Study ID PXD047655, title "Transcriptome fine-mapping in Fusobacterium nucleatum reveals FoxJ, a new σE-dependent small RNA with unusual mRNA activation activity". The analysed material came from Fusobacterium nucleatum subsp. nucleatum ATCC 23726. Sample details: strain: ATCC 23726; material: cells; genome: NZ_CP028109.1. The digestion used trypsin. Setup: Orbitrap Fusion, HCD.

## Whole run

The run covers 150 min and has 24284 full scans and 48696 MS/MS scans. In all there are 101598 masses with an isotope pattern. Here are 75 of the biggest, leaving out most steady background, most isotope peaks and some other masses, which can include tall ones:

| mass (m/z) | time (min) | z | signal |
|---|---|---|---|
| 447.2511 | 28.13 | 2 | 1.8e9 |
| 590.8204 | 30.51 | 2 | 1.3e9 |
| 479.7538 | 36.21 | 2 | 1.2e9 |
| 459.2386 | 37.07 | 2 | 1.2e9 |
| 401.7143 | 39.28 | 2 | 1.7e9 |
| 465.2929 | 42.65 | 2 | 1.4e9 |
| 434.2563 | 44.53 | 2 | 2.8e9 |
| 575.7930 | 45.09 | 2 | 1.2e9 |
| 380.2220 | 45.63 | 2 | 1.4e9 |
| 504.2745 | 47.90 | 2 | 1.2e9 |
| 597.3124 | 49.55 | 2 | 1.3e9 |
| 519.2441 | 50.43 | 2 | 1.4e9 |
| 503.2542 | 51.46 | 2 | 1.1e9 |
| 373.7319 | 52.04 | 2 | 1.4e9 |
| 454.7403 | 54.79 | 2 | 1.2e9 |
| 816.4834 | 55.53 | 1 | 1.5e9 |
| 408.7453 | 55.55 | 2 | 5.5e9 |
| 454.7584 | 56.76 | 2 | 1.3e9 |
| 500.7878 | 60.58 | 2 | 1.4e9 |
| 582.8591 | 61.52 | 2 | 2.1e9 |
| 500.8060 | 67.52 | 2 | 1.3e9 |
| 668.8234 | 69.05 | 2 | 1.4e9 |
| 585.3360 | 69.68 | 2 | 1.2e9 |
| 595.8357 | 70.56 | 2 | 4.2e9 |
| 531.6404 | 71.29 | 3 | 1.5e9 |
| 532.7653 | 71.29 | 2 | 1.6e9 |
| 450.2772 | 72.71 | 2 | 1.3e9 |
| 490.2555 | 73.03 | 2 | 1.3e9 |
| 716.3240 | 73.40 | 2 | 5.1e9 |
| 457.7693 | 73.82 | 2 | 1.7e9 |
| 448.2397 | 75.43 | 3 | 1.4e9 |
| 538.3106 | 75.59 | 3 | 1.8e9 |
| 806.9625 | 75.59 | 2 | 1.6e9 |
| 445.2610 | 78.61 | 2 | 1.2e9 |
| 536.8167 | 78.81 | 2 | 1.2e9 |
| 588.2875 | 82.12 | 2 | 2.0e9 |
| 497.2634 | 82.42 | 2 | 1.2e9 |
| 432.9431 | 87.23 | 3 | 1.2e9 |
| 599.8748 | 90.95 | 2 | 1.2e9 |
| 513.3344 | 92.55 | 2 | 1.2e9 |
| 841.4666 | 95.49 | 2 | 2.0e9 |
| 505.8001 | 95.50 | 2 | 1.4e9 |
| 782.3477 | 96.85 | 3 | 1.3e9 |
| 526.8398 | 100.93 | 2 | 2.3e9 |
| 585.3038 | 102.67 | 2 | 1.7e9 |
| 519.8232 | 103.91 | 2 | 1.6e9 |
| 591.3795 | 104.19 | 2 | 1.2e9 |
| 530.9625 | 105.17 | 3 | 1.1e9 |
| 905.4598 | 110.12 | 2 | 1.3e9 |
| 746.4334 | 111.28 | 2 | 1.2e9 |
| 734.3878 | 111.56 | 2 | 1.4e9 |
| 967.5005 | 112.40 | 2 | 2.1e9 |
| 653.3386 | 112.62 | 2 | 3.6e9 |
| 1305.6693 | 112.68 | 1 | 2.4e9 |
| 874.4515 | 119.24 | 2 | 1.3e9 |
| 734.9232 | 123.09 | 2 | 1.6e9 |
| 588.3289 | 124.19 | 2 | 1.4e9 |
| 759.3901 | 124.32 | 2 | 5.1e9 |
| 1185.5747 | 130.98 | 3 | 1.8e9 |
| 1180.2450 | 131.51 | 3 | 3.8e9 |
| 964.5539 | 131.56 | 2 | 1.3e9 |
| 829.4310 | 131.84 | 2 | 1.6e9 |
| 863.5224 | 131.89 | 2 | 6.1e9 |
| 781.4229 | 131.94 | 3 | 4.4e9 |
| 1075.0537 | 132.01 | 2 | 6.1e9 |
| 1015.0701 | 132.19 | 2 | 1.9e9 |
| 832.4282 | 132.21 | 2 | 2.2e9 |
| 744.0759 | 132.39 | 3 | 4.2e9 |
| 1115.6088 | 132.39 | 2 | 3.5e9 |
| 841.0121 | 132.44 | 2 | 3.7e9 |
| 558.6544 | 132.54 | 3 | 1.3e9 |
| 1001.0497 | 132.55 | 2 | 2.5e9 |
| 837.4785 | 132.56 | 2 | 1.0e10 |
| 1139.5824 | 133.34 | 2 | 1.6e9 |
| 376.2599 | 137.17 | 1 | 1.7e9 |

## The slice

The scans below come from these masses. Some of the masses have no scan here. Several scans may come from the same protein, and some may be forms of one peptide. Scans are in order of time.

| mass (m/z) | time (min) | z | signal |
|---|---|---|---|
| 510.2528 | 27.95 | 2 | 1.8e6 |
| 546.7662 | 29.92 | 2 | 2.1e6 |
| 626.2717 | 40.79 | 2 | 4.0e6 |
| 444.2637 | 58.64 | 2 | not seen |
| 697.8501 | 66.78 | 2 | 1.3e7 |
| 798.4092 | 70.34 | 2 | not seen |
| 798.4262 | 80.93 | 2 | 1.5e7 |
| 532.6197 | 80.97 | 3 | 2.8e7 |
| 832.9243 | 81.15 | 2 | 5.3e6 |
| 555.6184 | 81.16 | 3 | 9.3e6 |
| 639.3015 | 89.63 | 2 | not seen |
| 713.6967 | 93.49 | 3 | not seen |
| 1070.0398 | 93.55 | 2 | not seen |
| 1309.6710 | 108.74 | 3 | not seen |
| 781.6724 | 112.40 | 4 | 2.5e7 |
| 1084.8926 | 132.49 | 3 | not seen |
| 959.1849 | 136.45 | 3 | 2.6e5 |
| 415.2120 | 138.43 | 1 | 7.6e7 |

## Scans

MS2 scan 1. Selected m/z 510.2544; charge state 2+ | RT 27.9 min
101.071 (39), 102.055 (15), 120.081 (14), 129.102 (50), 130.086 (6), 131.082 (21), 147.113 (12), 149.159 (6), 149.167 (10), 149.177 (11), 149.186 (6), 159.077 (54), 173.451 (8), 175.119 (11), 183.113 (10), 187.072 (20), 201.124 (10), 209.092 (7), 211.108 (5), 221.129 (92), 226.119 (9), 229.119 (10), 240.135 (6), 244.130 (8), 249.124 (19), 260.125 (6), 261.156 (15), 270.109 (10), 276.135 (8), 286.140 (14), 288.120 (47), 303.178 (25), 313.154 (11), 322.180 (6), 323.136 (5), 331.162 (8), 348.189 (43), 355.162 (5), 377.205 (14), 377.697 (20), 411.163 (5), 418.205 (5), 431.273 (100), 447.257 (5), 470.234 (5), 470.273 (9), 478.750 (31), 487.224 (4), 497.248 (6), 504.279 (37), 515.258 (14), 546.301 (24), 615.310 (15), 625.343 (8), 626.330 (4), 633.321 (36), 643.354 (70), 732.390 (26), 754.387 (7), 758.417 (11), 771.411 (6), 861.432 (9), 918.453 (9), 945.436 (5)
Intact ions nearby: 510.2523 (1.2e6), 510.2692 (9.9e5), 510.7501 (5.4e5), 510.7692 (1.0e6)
Potential peptides:
- TGEVEGVSNK - 99%
Interpreted peaks: 102.06 is immonium E | 129.10 is y(1)-H2O+ | 130.09 is y(1)-NH3+ | 131.08 is a(2)+ | 147.11 is y(1)+ | 159.08 is b(2)+ | 244.13 is y(2)-NH3+ | 260.13 is a(3)+ | 261.16 is y(2)+ | 270.11 is b(3)-H2O+ | 286.14 is int GEV | 288.12 is b(3)+ | 331.16 is y(3)-NH3+ | 348.19 is y(3)+ | 447.26 is y(4)+ | 504.28 is y(5)+ | 615.31 is y(6)-H2O+ | 633.32 is y(6)+ | 732.39 is y(7)+ | 861.43 is y(8)+ | 918.45 is y(9)+

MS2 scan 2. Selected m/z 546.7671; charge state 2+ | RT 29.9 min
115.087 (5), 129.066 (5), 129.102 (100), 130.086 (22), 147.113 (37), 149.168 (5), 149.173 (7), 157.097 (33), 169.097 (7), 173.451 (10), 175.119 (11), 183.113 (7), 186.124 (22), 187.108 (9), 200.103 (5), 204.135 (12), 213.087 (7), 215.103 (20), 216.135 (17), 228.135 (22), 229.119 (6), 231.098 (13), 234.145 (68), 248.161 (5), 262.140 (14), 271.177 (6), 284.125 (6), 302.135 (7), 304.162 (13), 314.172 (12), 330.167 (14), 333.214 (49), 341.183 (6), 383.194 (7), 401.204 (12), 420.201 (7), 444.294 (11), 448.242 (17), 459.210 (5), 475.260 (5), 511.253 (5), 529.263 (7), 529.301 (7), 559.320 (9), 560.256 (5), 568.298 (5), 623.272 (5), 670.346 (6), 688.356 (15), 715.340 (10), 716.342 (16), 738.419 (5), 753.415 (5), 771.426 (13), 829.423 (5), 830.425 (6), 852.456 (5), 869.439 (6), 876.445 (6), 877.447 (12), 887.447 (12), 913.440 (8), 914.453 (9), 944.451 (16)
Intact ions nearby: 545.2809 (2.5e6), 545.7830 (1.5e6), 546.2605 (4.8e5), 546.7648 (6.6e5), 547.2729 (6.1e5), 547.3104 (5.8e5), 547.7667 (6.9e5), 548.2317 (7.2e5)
Potential peptides: no reliable match

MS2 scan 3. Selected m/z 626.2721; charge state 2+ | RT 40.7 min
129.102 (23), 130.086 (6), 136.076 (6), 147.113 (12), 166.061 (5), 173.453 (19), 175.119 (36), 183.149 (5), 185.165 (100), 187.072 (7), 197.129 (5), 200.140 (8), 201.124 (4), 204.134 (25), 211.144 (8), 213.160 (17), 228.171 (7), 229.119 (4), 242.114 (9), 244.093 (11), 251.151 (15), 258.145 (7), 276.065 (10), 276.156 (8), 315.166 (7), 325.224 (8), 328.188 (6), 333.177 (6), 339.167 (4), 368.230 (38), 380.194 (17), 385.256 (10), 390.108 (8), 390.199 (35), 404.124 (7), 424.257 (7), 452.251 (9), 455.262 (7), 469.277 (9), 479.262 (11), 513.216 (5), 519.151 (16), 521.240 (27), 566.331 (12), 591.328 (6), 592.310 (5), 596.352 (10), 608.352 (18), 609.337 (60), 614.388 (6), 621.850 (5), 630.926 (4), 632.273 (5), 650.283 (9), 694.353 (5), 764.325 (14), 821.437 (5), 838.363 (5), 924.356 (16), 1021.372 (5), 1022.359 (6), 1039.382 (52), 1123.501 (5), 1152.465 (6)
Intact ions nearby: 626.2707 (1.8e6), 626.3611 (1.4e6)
Potential peptides:
- VIDC[+57.0215]NEMGEGK - 99%
Interpreted peaks: 129.10 is y(1)-H2O+ | 130.09 is y(1)-NH3+ | 147.11 is y(1)+ | 185.17 is a(2)+ | 187.07 is int GE | 201.12 is int ID-CO | 204.13 is y(2)+ | 213.16 is b(2)+ | 229.12 is int ID | 244.09 is int NE | 276.07 is int DC[+57.0215] | 315.17 is y(3)-H2O+ | 328.19 is b(3)+ | 333.18 is y(3)+ | 390.11 is int DC[+57.0215]N | 390.20 is y(4)+ | 404.12 is int C[+57.0215]NE | 519.15 is int DC[+57.0215]NE | 521.24 is y(5)+ | 632.27 is y(6)-H2O+ | 650.28 is y(6)+ | 764.33 is y(7)+ | 924.36 is y(8)+ | 1021.37 is y(9)-H2O+ | 1022.36 is y(9)-NH3+ | 1039.38 is y(9)+ | 1152.47 is y(10)+

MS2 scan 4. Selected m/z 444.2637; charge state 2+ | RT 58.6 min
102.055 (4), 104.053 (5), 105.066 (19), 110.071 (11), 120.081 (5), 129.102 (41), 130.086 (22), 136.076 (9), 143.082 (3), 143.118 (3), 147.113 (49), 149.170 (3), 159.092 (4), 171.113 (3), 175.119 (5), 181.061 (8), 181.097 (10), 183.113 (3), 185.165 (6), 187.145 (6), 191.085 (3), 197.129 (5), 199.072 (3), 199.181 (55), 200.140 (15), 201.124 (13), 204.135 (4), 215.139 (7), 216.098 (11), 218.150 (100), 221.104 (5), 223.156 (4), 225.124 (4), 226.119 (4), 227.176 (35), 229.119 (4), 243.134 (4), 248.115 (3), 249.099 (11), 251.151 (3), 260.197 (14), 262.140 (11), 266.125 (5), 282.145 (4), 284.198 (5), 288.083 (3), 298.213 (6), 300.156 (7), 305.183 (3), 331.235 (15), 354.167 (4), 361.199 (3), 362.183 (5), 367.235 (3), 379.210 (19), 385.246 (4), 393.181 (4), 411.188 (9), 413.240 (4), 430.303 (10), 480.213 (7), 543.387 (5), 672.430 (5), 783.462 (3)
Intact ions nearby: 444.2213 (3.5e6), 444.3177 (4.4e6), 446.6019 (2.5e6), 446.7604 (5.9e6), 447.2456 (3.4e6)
Potential peptides:
- SQEIGLIK - 99%
Interpreted peaks: 102.06 is immonium E | 129.10 is y(1)-H2O+ | 130.09 is y(1)-NH3+ | 147.11 is y(1)+ | 199.07 is b(2)-NH3+ | 216.10 is b(2)+ | 260.20 is y(2)+ | 430.30 is y(4)+ | 543.39 is y(5)+ | 672.43 is y(6)+ | 783.46 is y(7)-NH3+

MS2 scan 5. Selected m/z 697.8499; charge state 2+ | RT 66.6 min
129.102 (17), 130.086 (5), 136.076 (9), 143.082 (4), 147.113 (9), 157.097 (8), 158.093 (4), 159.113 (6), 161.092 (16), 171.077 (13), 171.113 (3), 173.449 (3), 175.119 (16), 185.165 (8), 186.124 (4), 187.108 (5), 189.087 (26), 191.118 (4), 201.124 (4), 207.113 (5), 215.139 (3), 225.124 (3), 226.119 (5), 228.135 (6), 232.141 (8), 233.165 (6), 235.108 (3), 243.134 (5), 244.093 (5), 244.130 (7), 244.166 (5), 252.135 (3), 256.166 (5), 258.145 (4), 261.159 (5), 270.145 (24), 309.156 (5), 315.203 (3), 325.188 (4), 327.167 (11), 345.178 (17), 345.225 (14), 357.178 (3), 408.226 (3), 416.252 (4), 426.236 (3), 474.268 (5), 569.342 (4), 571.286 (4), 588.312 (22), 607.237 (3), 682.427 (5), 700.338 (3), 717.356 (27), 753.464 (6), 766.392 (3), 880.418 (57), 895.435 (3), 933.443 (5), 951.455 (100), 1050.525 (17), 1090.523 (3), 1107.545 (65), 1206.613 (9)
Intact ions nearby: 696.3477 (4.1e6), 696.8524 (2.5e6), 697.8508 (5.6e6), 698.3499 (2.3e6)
Potential peptides:
- TSVGVAYENELGR - 99%
Interpreted peaks: 129.10 is int VG-CO | 136.08 is immonium Y | 157.10 is int VG | 158.09 is y(1)-NH3+ | 159.11 is int SV-CO | 161.09 is a(2)+ | 171.08 is b(2)-H2O+ | 171.11 is int VA | 175.12 is y(1)+ | 187.11 is int SV | 189.09 is b(2)+ | 207.11 is int AY-CO | 215.14 is int EL-CO | 225.12 is int EL-H2O | 226.12 is int SVG-H2O | 228.14 is int GVA | 232.14 is y(2)+ | 235.11 is int AY | 243.13 is int EL | 244.09 is int EN | 244.13 is int SVG | 256.17 is int VGV | 270.15 is b(3)-H2O+ | 327.17 is b(4)-H2O+ | 345.18 is b(4)+ | 345.23 is y(3)+ | 357.18 is int NEL | 426.24 is b(5)-H2O+ | 474.27 is y(4)+ | 571.29 is y(5)-NH3+ | 588.31 is y(5)+ | 717.36 is y(6)+ | 880.42 is y(7)+ | 933.44 is y(8)-H2O+ | 951.46 is y(8)+ | 1050.53 is y(9)+ | 1090.52 is y(10)-NH3+ | 1107.55 is y(10)+ | 1206.61 is y(11)+

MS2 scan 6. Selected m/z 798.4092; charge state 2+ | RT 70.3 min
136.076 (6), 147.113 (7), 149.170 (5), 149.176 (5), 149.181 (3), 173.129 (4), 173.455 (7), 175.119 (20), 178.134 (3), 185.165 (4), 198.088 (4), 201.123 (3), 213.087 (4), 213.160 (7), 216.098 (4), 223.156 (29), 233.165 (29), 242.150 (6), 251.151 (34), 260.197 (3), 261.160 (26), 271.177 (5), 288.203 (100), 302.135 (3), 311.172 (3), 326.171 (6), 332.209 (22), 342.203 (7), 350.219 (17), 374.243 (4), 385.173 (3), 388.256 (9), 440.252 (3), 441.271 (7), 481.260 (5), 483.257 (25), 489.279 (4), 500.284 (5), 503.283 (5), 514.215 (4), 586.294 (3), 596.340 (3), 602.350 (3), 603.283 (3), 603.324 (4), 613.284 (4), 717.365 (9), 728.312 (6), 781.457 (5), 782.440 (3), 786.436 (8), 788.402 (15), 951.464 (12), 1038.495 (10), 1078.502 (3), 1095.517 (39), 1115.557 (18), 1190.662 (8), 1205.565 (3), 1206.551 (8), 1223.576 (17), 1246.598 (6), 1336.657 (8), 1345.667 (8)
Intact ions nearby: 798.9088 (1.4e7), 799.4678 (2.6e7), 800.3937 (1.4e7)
Potential peptides:
- HLVMPTGEEVDAGIK - 99%
Interpreted peaks: 147.11 is y(1)+ | 223.16 is a(2)+ | 242.15 is int AGI | 251.15 is b(2)+ | 260.20 is y(2)+ | 332.21 is b(3)-H2O+ | 350.22 is b(3)+ | 385.17 is int PTGE | 388.26 is y(4)+ | 481.26 is b(4)+ | 503.28 is y(5)+ | 514.22 is int PTGEE | 602.35 is y(6)+ | 613.28 is int PTGEEV | 1115.56 is y(11)+ | 1246.60 is y(12)+ | 1345.67 is y(13)+

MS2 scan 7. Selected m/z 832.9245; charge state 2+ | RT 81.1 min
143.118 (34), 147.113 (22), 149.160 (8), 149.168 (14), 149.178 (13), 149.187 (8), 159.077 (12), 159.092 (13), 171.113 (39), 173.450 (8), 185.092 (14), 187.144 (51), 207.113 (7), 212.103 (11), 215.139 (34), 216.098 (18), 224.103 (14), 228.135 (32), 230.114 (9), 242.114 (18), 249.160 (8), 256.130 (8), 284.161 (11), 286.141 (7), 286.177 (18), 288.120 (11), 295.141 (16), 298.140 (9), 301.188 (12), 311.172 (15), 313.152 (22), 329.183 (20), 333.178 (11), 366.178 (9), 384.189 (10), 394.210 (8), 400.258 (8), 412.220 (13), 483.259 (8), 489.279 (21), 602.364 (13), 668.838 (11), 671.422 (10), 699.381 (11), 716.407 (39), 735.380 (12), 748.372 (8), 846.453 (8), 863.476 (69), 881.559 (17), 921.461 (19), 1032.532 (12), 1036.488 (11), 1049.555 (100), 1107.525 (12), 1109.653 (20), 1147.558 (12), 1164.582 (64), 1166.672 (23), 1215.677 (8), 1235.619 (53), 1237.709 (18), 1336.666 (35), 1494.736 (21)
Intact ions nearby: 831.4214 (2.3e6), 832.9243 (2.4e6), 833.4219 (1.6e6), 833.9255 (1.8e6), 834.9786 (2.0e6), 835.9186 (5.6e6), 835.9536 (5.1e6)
Potential peptides:
- VAGTTADWFNIRGEK - 99%
Interpreted peaks: 143.12 is a(2)+ | 147.11 is y(1)+ | 159.08 is int GT | 159.09 is immonium W | 171.11 is b(2)+ | 212.10 is int AGT-H2O | 228.14 is b(3)+ | 230.11 is int AGT | 288.12 is int TAD | 301.19 is a(4)+ | 311.17 is b(4)-H2O+ | 329.18 is b(4)+ | 333.18 is y(3)+ | 412.22 is b(5)-H2O+ | 483.26 is b(6)-H2O+ | 489.28 is y(4)+ | 602.36 is y(5)+ | 668.84 is y(11)++ | 699.38 is y(6)-NH3+ | 716.41 is y(6)+ | 846.45 is y(7)-NH3+ | 863.48 is y(7)+ | 1032.53 is y(8)-NH3+ | 1049.56 is y(8)+ | 1147.56 is y(9)-NH3+ | 1164.58 is y(9)+ | 1235.62 is y(10)+ | 1336.67 is y(11)+ | 1494.74 is y(13)+

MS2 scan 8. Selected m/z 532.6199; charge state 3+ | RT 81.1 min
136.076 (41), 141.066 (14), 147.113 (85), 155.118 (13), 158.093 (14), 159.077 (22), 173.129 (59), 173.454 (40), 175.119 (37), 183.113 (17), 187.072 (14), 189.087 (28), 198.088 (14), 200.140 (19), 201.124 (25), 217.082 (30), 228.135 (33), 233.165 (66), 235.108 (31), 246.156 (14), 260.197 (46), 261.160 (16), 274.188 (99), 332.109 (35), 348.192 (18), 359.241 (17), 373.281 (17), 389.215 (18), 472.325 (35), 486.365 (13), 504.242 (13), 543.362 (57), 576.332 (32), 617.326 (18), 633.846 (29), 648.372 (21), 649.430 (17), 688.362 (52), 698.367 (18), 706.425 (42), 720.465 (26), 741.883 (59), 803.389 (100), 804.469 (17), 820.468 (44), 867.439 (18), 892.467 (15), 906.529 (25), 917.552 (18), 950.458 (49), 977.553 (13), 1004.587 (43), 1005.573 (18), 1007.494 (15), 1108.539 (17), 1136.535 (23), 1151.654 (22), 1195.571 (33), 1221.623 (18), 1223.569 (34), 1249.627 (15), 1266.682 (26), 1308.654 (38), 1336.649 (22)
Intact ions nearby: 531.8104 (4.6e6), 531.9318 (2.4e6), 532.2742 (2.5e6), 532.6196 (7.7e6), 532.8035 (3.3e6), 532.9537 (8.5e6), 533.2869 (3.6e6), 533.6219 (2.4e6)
Potential peptides:
- LSEDFSIRPYGALK - 99%
Interpreted peaks: 136.08 is immonium Y | 147.11 is y(1)+ | 173.13 is a(2)+ | 183.11 is b(2)-H2O+ | 201.12 is b(2)+ | 260.20 is y(2)+ | 332.11 is int SED | 348.19 is int FSI | 576.33 is y(10)++ | 633.85 is y(11)++ | 648.37 is y(6)+ | 698.37 is y(12)++ | 741.88 is y(13)++ | 804.47 is y(7)+ | 917.55 is y(8)+ | 1004.59 is y(9)+ | 1151.65 is y(10)+ | 1266.68 is y(11)+ | 1308.65 is a(12)+ | 1336.65 is b(12)+

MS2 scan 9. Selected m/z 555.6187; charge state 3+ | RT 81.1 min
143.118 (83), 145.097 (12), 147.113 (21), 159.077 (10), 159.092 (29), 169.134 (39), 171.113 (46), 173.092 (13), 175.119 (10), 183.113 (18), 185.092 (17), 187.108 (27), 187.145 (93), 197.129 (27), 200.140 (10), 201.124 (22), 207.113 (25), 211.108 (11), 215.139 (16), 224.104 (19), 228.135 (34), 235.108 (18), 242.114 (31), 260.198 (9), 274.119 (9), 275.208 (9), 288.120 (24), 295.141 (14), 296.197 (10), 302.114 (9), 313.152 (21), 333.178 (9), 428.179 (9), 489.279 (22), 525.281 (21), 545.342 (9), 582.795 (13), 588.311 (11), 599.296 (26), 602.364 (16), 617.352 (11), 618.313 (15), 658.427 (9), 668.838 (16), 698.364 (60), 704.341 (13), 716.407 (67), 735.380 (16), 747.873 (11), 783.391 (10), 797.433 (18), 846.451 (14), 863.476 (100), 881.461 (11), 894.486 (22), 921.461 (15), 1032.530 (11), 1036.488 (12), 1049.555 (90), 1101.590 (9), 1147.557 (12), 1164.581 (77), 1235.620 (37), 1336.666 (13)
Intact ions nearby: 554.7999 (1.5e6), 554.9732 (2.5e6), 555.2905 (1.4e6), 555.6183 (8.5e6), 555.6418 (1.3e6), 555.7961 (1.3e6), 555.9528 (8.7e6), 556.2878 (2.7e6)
The same neutral mass as scan 7, in a different charge state and at about the same time. Shared peaks include that scan's y(5)+, y(6)+, y(7)+, y(8)+, y(9)+, y(10)+, y(11)+ and y(11)++.
Potential peptides:
- VAGTTADWFNIRGEK - 99%
Interpreted peaks: 143.12 is a(2)+ | 145.10 is int TA-CO | 147.11 is y(1)+ | 159.08 is int GT | 159.09 is immonium W | 171.11 is b(2)+ | 173.09 is int TA | 200.14 is a(3)+ | 228.14 is b(3)+ | 274.12 is int DW-CO | 288.12 is int TAD | 302.11 is int DW | 333.18 is y(3)+ | 489.28 is y(4)+ | 525.28 is y(8)++ | 582.80 is y(9)++ | 602.36 is y(5)+ | 618.31 is y(10)++ | 668.84 is y(11)++ | 716.41 is y(6)+ | 747.87 is y(13)++ | 783.39 is y(14)++ | 846.45 is y(7)-NH3+ | 863.48 is y(7)+ | 1032.53 is y(8)-NH3+ | 1049.56 is y(8)+ | 1147.56 is y(9)-NH3+ | 1164.58 is y(9)+ | 1235.62 is y(10)+ | 1336.67 is y(11)+

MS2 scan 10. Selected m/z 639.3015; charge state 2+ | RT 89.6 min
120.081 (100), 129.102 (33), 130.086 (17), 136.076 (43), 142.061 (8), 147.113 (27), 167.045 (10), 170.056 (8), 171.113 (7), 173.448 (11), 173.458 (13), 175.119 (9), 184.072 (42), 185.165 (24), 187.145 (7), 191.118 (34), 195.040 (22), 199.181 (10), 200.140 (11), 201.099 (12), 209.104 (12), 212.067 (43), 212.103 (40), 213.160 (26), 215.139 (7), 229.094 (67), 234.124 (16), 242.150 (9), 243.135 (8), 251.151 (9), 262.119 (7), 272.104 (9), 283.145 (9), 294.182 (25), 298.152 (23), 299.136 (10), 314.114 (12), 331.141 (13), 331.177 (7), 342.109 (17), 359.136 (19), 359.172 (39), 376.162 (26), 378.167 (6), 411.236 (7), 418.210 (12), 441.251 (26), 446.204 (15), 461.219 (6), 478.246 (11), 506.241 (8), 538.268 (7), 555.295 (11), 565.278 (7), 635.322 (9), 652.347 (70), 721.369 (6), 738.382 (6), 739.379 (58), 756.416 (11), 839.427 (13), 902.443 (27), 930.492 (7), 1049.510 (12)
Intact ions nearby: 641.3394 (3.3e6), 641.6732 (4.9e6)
Potential peptides:
- NNFYSPNFFK - 99%
Interpreted peaks: 120.08 is immonium F | 129.10 is y(1)-H2O+ | 130.09 is y(1)-NH3+ | 136.08 is immonium Y | 147.11 is y(1)+ | 201.10 is a(2)+ | 212.07 is b(2)-NH3+ | 212.10 is int PN | 229.09 is b(2)+ | 234.12 is int NF-CO | 262.12 is int NF | 294.18 is y(2)+ | 299.14 is int SPN | 359.14 is b(3)-NH3+ | 359.17 is int PNF | 376.16 is b(3)+ | 441.25 is y(3)+ | 446.20 is int SPNF | 506.24 is int PNFF | 538.27 is y(4)-NH3+ | 555.30 is y(4)+ | 635.32 is y(5)-NH3+ | 652.35 is y(5)+ | 721.37 is y(6)-H2O+ | 739.38 is y(6)+ | 902.44 is y(7)+ | 1049.51 is y(8)+

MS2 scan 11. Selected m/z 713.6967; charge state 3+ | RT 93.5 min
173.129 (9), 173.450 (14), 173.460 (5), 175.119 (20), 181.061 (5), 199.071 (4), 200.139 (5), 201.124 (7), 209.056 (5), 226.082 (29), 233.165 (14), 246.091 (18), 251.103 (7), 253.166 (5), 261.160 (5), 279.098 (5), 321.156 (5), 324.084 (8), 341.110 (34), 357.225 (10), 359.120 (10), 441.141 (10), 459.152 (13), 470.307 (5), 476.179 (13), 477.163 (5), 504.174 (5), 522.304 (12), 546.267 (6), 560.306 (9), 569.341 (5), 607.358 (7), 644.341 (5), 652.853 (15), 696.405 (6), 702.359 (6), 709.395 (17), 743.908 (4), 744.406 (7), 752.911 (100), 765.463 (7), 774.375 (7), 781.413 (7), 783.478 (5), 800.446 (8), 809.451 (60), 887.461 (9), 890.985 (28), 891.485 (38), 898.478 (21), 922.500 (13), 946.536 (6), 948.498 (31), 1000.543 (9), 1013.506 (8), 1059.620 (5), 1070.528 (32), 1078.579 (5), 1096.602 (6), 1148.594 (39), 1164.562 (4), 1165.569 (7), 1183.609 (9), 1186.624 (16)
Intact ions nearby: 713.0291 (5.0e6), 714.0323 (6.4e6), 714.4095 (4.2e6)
Potential peptides:
- ENDYLSIRPEIGTELAYR - 99%
Interpreted peaks: 173.13 is int LS-CO | 175.12 is y(1)+ | 201.12 is int LS | 226.08 is b(2)-H2O+ | 251.10 is int DY-CO | 279.10 is int DY | 321.16 is y(2)-NH3+ | 341.11 is b(3)-H2O+ | 357.23 is int SIR | 359.12 is b(3)+ | 470.31 is int LSIR | 504.17 is b(4)-H2O+ | 522.30 is y(4)+ | 644.34 is y(11)-NH3++ | 652.85 is y(11)++ | 709.40 is y(12)++ | 743.91 is y(13)-H2O++ | 744.41 is y(13)-H2O++ isotope | 752.91 is y(13)++ | 800.45 is y(14)-H2O++ | 809.45 is y(14)++ | 890.99 is y(15)++ | 891.49 is y(15)++ isotope | 922.50 is y(8)+ | 948.50 is y(16)++ | 1070.53 is b(9)-H2O+ | 1148.59 is y(10)+
Probable co-eluting peptide: RVEIALTYIYGIGKPTSQK/3 at m/z 713.07, with 560.31 is y(5)+ | 569.34 is b(5)+ | 783.48 is b(7)+ | 946.54 is b(8)+ | 1059.62 is b(9)+

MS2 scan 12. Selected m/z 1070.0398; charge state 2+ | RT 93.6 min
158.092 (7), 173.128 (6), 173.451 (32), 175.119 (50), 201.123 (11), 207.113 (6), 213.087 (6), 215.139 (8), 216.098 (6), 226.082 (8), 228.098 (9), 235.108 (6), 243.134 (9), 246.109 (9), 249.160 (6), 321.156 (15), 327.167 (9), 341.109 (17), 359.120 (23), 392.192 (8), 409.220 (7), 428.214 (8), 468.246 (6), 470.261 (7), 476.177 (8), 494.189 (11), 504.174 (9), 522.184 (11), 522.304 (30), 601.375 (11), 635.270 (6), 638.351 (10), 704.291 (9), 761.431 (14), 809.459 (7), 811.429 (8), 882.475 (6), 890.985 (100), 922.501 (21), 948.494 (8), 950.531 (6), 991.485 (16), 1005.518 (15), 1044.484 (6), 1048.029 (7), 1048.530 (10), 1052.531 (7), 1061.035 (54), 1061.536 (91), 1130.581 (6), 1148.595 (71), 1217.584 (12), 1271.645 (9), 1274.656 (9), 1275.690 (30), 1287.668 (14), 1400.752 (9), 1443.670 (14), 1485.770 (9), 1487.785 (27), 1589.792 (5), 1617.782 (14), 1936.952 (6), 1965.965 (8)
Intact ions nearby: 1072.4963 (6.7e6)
Same neutral mass as scan 11, at another charge and at about the same time. The peaks in common include scan 11's b(3)+, y(1)+, y(4)+, y(8)+, y(10)+, y(14)++, y(15)++ and y(16)++.
Potential peptides:
- ENDYLSIRPEIGTELAYR - 99%
Interpreted peaks: 158.09 is y(1)-NH3+ | 173.13 is int LS-CO | 175.12 is y(1)+ | 201.12 is int LS | 207.11 is int AY-CO | 215.14 is int EI-CO | 216.10 is a(2)+ | 226.08 is b(2)-H2O+ | 235.11 is int AY | 243.13 is int EI | 321.16 is y(2)-NH3+ | 341.11 is b(3)-H2O+ | 359.12 is b(3)+ | 392.19 is y(3)-NH3+ | 409.22 is y(3)+ | 494.19 is a(4)+ | 504.17 is b(4)-H2O+ | 522.18 is b(4)+ | 522.30 is y(4)+ | 635.27 is b(5)+ | 704.29 is b(6)-H2O+ | 809.46 is y(14)++ | 882.48 is y(15)-NH3++ | 890.99 is y(15)++ | 922.50 is y(8)+ | 948.49 is y(16)++ | 991.49 is b(8)+ | 1005.52 is y(17)++ | 1061.04 is prec-H2O++ | 1061.54 is prec-NH3++ | 1130.58 is y(10)-H2O+ | 1148.60 is y(10)+ | 1217.58 is b(10)+ | 1287.67 is y(11)-NH3+ | 1400.75 is y(12)-NH3+ | 1487.79 is y(13)-NH3+ | 1589.79 is a(14)+ | 1617.78 is b(14)+

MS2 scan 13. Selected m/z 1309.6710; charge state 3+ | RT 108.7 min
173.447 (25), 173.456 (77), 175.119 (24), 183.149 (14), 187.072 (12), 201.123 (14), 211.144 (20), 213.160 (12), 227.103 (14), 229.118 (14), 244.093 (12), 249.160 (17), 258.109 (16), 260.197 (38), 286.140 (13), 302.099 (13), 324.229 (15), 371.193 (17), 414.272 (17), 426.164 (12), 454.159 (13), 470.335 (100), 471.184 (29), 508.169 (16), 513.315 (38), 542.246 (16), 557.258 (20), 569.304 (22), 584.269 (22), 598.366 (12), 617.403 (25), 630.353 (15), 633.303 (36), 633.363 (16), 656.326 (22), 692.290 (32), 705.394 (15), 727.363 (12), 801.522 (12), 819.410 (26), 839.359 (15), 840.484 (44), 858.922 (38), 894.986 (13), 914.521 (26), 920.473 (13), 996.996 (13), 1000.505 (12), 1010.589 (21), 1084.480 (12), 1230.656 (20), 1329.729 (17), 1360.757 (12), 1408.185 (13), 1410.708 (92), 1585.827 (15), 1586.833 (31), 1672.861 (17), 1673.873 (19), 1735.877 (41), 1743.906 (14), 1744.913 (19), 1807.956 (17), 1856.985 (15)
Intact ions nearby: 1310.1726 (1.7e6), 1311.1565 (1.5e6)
Potential peptides: no peptide assigned

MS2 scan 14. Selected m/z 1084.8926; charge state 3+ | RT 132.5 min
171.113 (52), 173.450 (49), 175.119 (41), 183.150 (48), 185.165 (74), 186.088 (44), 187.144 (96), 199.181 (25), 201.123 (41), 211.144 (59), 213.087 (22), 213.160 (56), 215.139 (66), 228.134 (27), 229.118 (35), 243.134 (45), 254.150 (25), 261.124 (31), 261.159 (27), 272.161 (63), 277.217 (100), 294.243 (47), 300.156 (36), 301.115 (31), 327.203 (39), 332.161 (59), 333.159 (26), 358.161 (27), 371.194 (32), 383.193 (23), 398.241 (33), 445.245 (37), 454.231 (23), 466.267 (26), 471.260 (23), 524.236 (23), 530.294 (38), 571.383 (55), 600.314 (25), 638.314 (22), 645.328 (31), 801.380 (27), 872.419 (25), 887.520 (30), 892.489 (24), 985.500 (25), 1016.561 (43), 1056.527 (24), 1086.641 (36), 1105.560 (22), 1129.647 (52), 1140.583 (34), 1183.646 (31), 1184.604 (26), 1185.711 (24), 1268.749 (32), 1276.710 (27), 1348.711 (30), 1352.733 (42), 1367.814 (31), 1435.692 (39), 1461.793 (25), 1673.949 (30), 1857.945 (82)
Potential peptides:
- TIGLEAPYALLSSAISMVGGHGAALAYGDTFAK - 90%
Interpreted peaks: 187.14 is a(2)+ | 201.12 is y(2)-NH3+ | 215.14 is b(2)+ | 254.15 is b(3)-H2O+ | 272.16 is b(3)+ | 300.16 is int GLE | 327.20 is int AALA | 332.16 is int APY | 371.19 is int GLEA | 445.25 is int PYAL | 466.27 is y(4)+ | 638.31 is y(6)+ | 801.38 is y(7)+ | 872.42 is y(8)+ | 985.50 is y(9)+ | 1056.53 is y(10)+ | 1184.60 is y(12)+ | 1435.69 is y(15)+

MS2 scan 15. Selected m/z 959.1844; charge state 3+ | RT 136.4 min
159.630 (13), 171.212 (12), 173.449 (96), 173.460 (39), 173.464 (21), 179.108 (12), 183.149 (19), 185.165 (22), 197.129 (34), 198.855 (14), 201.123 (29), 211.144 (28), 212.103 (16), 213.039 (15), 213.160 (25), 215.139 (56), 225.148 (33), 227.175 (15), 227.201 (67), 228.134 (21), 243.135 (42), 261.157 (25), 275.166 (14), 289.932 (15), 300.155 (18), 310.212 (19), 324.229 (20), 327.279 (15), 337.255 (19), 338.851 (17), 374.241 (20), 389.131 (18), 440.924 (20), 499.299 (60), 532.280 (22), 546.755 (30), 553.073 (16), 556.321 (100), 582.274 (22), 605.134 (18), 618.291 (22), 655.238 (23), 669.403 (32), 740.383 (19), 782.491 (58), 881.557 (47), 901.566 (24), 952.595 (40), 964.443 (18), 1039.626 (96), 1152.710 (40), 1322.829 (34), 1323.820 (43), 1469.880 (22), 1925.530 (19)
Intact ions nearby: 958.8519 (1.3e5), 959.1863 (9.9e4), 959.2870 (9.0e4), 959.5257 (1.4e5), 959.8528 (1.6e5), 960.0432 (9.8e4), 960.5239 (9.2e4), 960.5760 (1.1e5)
Potential peptides:
- M[+15.9949]GYESAPLVGAAAATFGLISAVLIGGPLGR - 90%
Interpreted peaks: 212.10 is int GGP | 228.13 is int VGA | 310.21 is int PLV | 499.30 is y(5)+ | 556.32 is y(6)+ | 655.24 is b(6)+ | 669.40 is y(7)+ | 782.49 is y(8)+ | 881.56 is y(9)+ | 952.60 is y(10)+ | 964.44 is b(9)+ | 1039.63 is y(11)+ | 1152.71 is y(12)+ | 1322.83 is y(14)+ | 1469.88 is y(15)+

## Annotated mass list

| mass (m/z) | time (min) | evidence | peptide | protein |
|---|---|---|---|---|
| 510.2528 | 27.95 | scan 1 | TGEVEGVSNK | Efflux ABC transporter, permease protein (D5RCB4) |
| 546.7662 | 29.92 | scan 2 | unknown | - |
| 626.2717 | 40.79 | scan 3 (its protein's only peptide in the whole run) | VIDC[+57.0215]NEMGEGK | Transcriptional regulator, Rrf2 family (D5RD64) (rests on one peptide) |
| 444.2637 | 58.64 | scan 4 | SQEIGLIK | Efflux ABC transporter, permease protein (D5RCB4) |
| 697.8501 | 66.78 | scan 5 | TSVGVAYENELGR | Outer membrane autotransporter barrel domain protein (D5RBA4) |
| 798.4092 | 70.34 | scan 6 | HLVMPTGEEVDAGIK | Efflux ABC transporter, permease protein (D5RCB4) |
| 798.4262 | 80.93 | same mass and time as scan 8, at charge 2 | LSEDFSIRPYGALK | Outer membrane autotransporter barrel domain protein (D5RBA4) |
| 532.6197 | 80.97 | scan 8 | LSEDFSIRPYGALK | Outer membrane autotransporter barrel domain protein (D5RBA4) |
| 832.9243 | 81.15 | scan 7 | VAGTTADWFNIRGEK | Outer membrane autotransporter barrel domain protein (D5RBA4) |
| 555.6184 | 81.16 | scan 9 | VAGTTADWFNIRGEK | Outer membrane autotransporter barrel domain protein (D5RBA4) |
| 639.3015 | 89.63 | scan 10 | NNFYSPNFFK | citG |
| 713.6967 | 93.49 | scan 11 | ENDYLSIRPEIGTELAYR | Outer membrane autotransporter barrel domain protein (D5RBA4) |
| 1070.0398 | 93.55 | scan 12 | ENDYLSIRPEIGTELAYR | Outer membrane autotransporter barrel domain protein (D5RBA4) |
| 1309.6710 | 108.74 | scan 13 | unknown | - |
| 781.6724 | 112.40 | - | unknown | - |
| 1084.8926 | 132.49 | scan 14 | TIGLEAPYALLSSAISMVGGHGAALAYGDTFAK | gltS |
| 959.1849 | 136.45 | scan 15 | M[+15.9949]GYESAPLVGAAAATFGLISAVLIGGPLGR | gltS |
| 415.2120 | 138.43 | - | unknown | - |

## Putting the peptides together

- Scans 1, 4 and 6: 3 peptides of Efflux ABC transporter, permease protein (HMPREF0397_0849, D5RCB4). These scans cover residues 109-118, 129-143 and 330-337 of its 426 residues.
- Scans 5, 7, 8, 9, 11 and 12: 4 peptides of Outer membrane autotransporter barrel domain protein (HMPREF0397_0489, D5RBA4). These scans cover residues 3643-3656, 3678-3695, 3705-3717 and 3727-3741 of its 3786 residues.
- Scans 14 and 15: 2 peptides of Sodium/glutamate symporter (gltS, Q8RI35). These scans cover residues 128-190 of its 413 residues.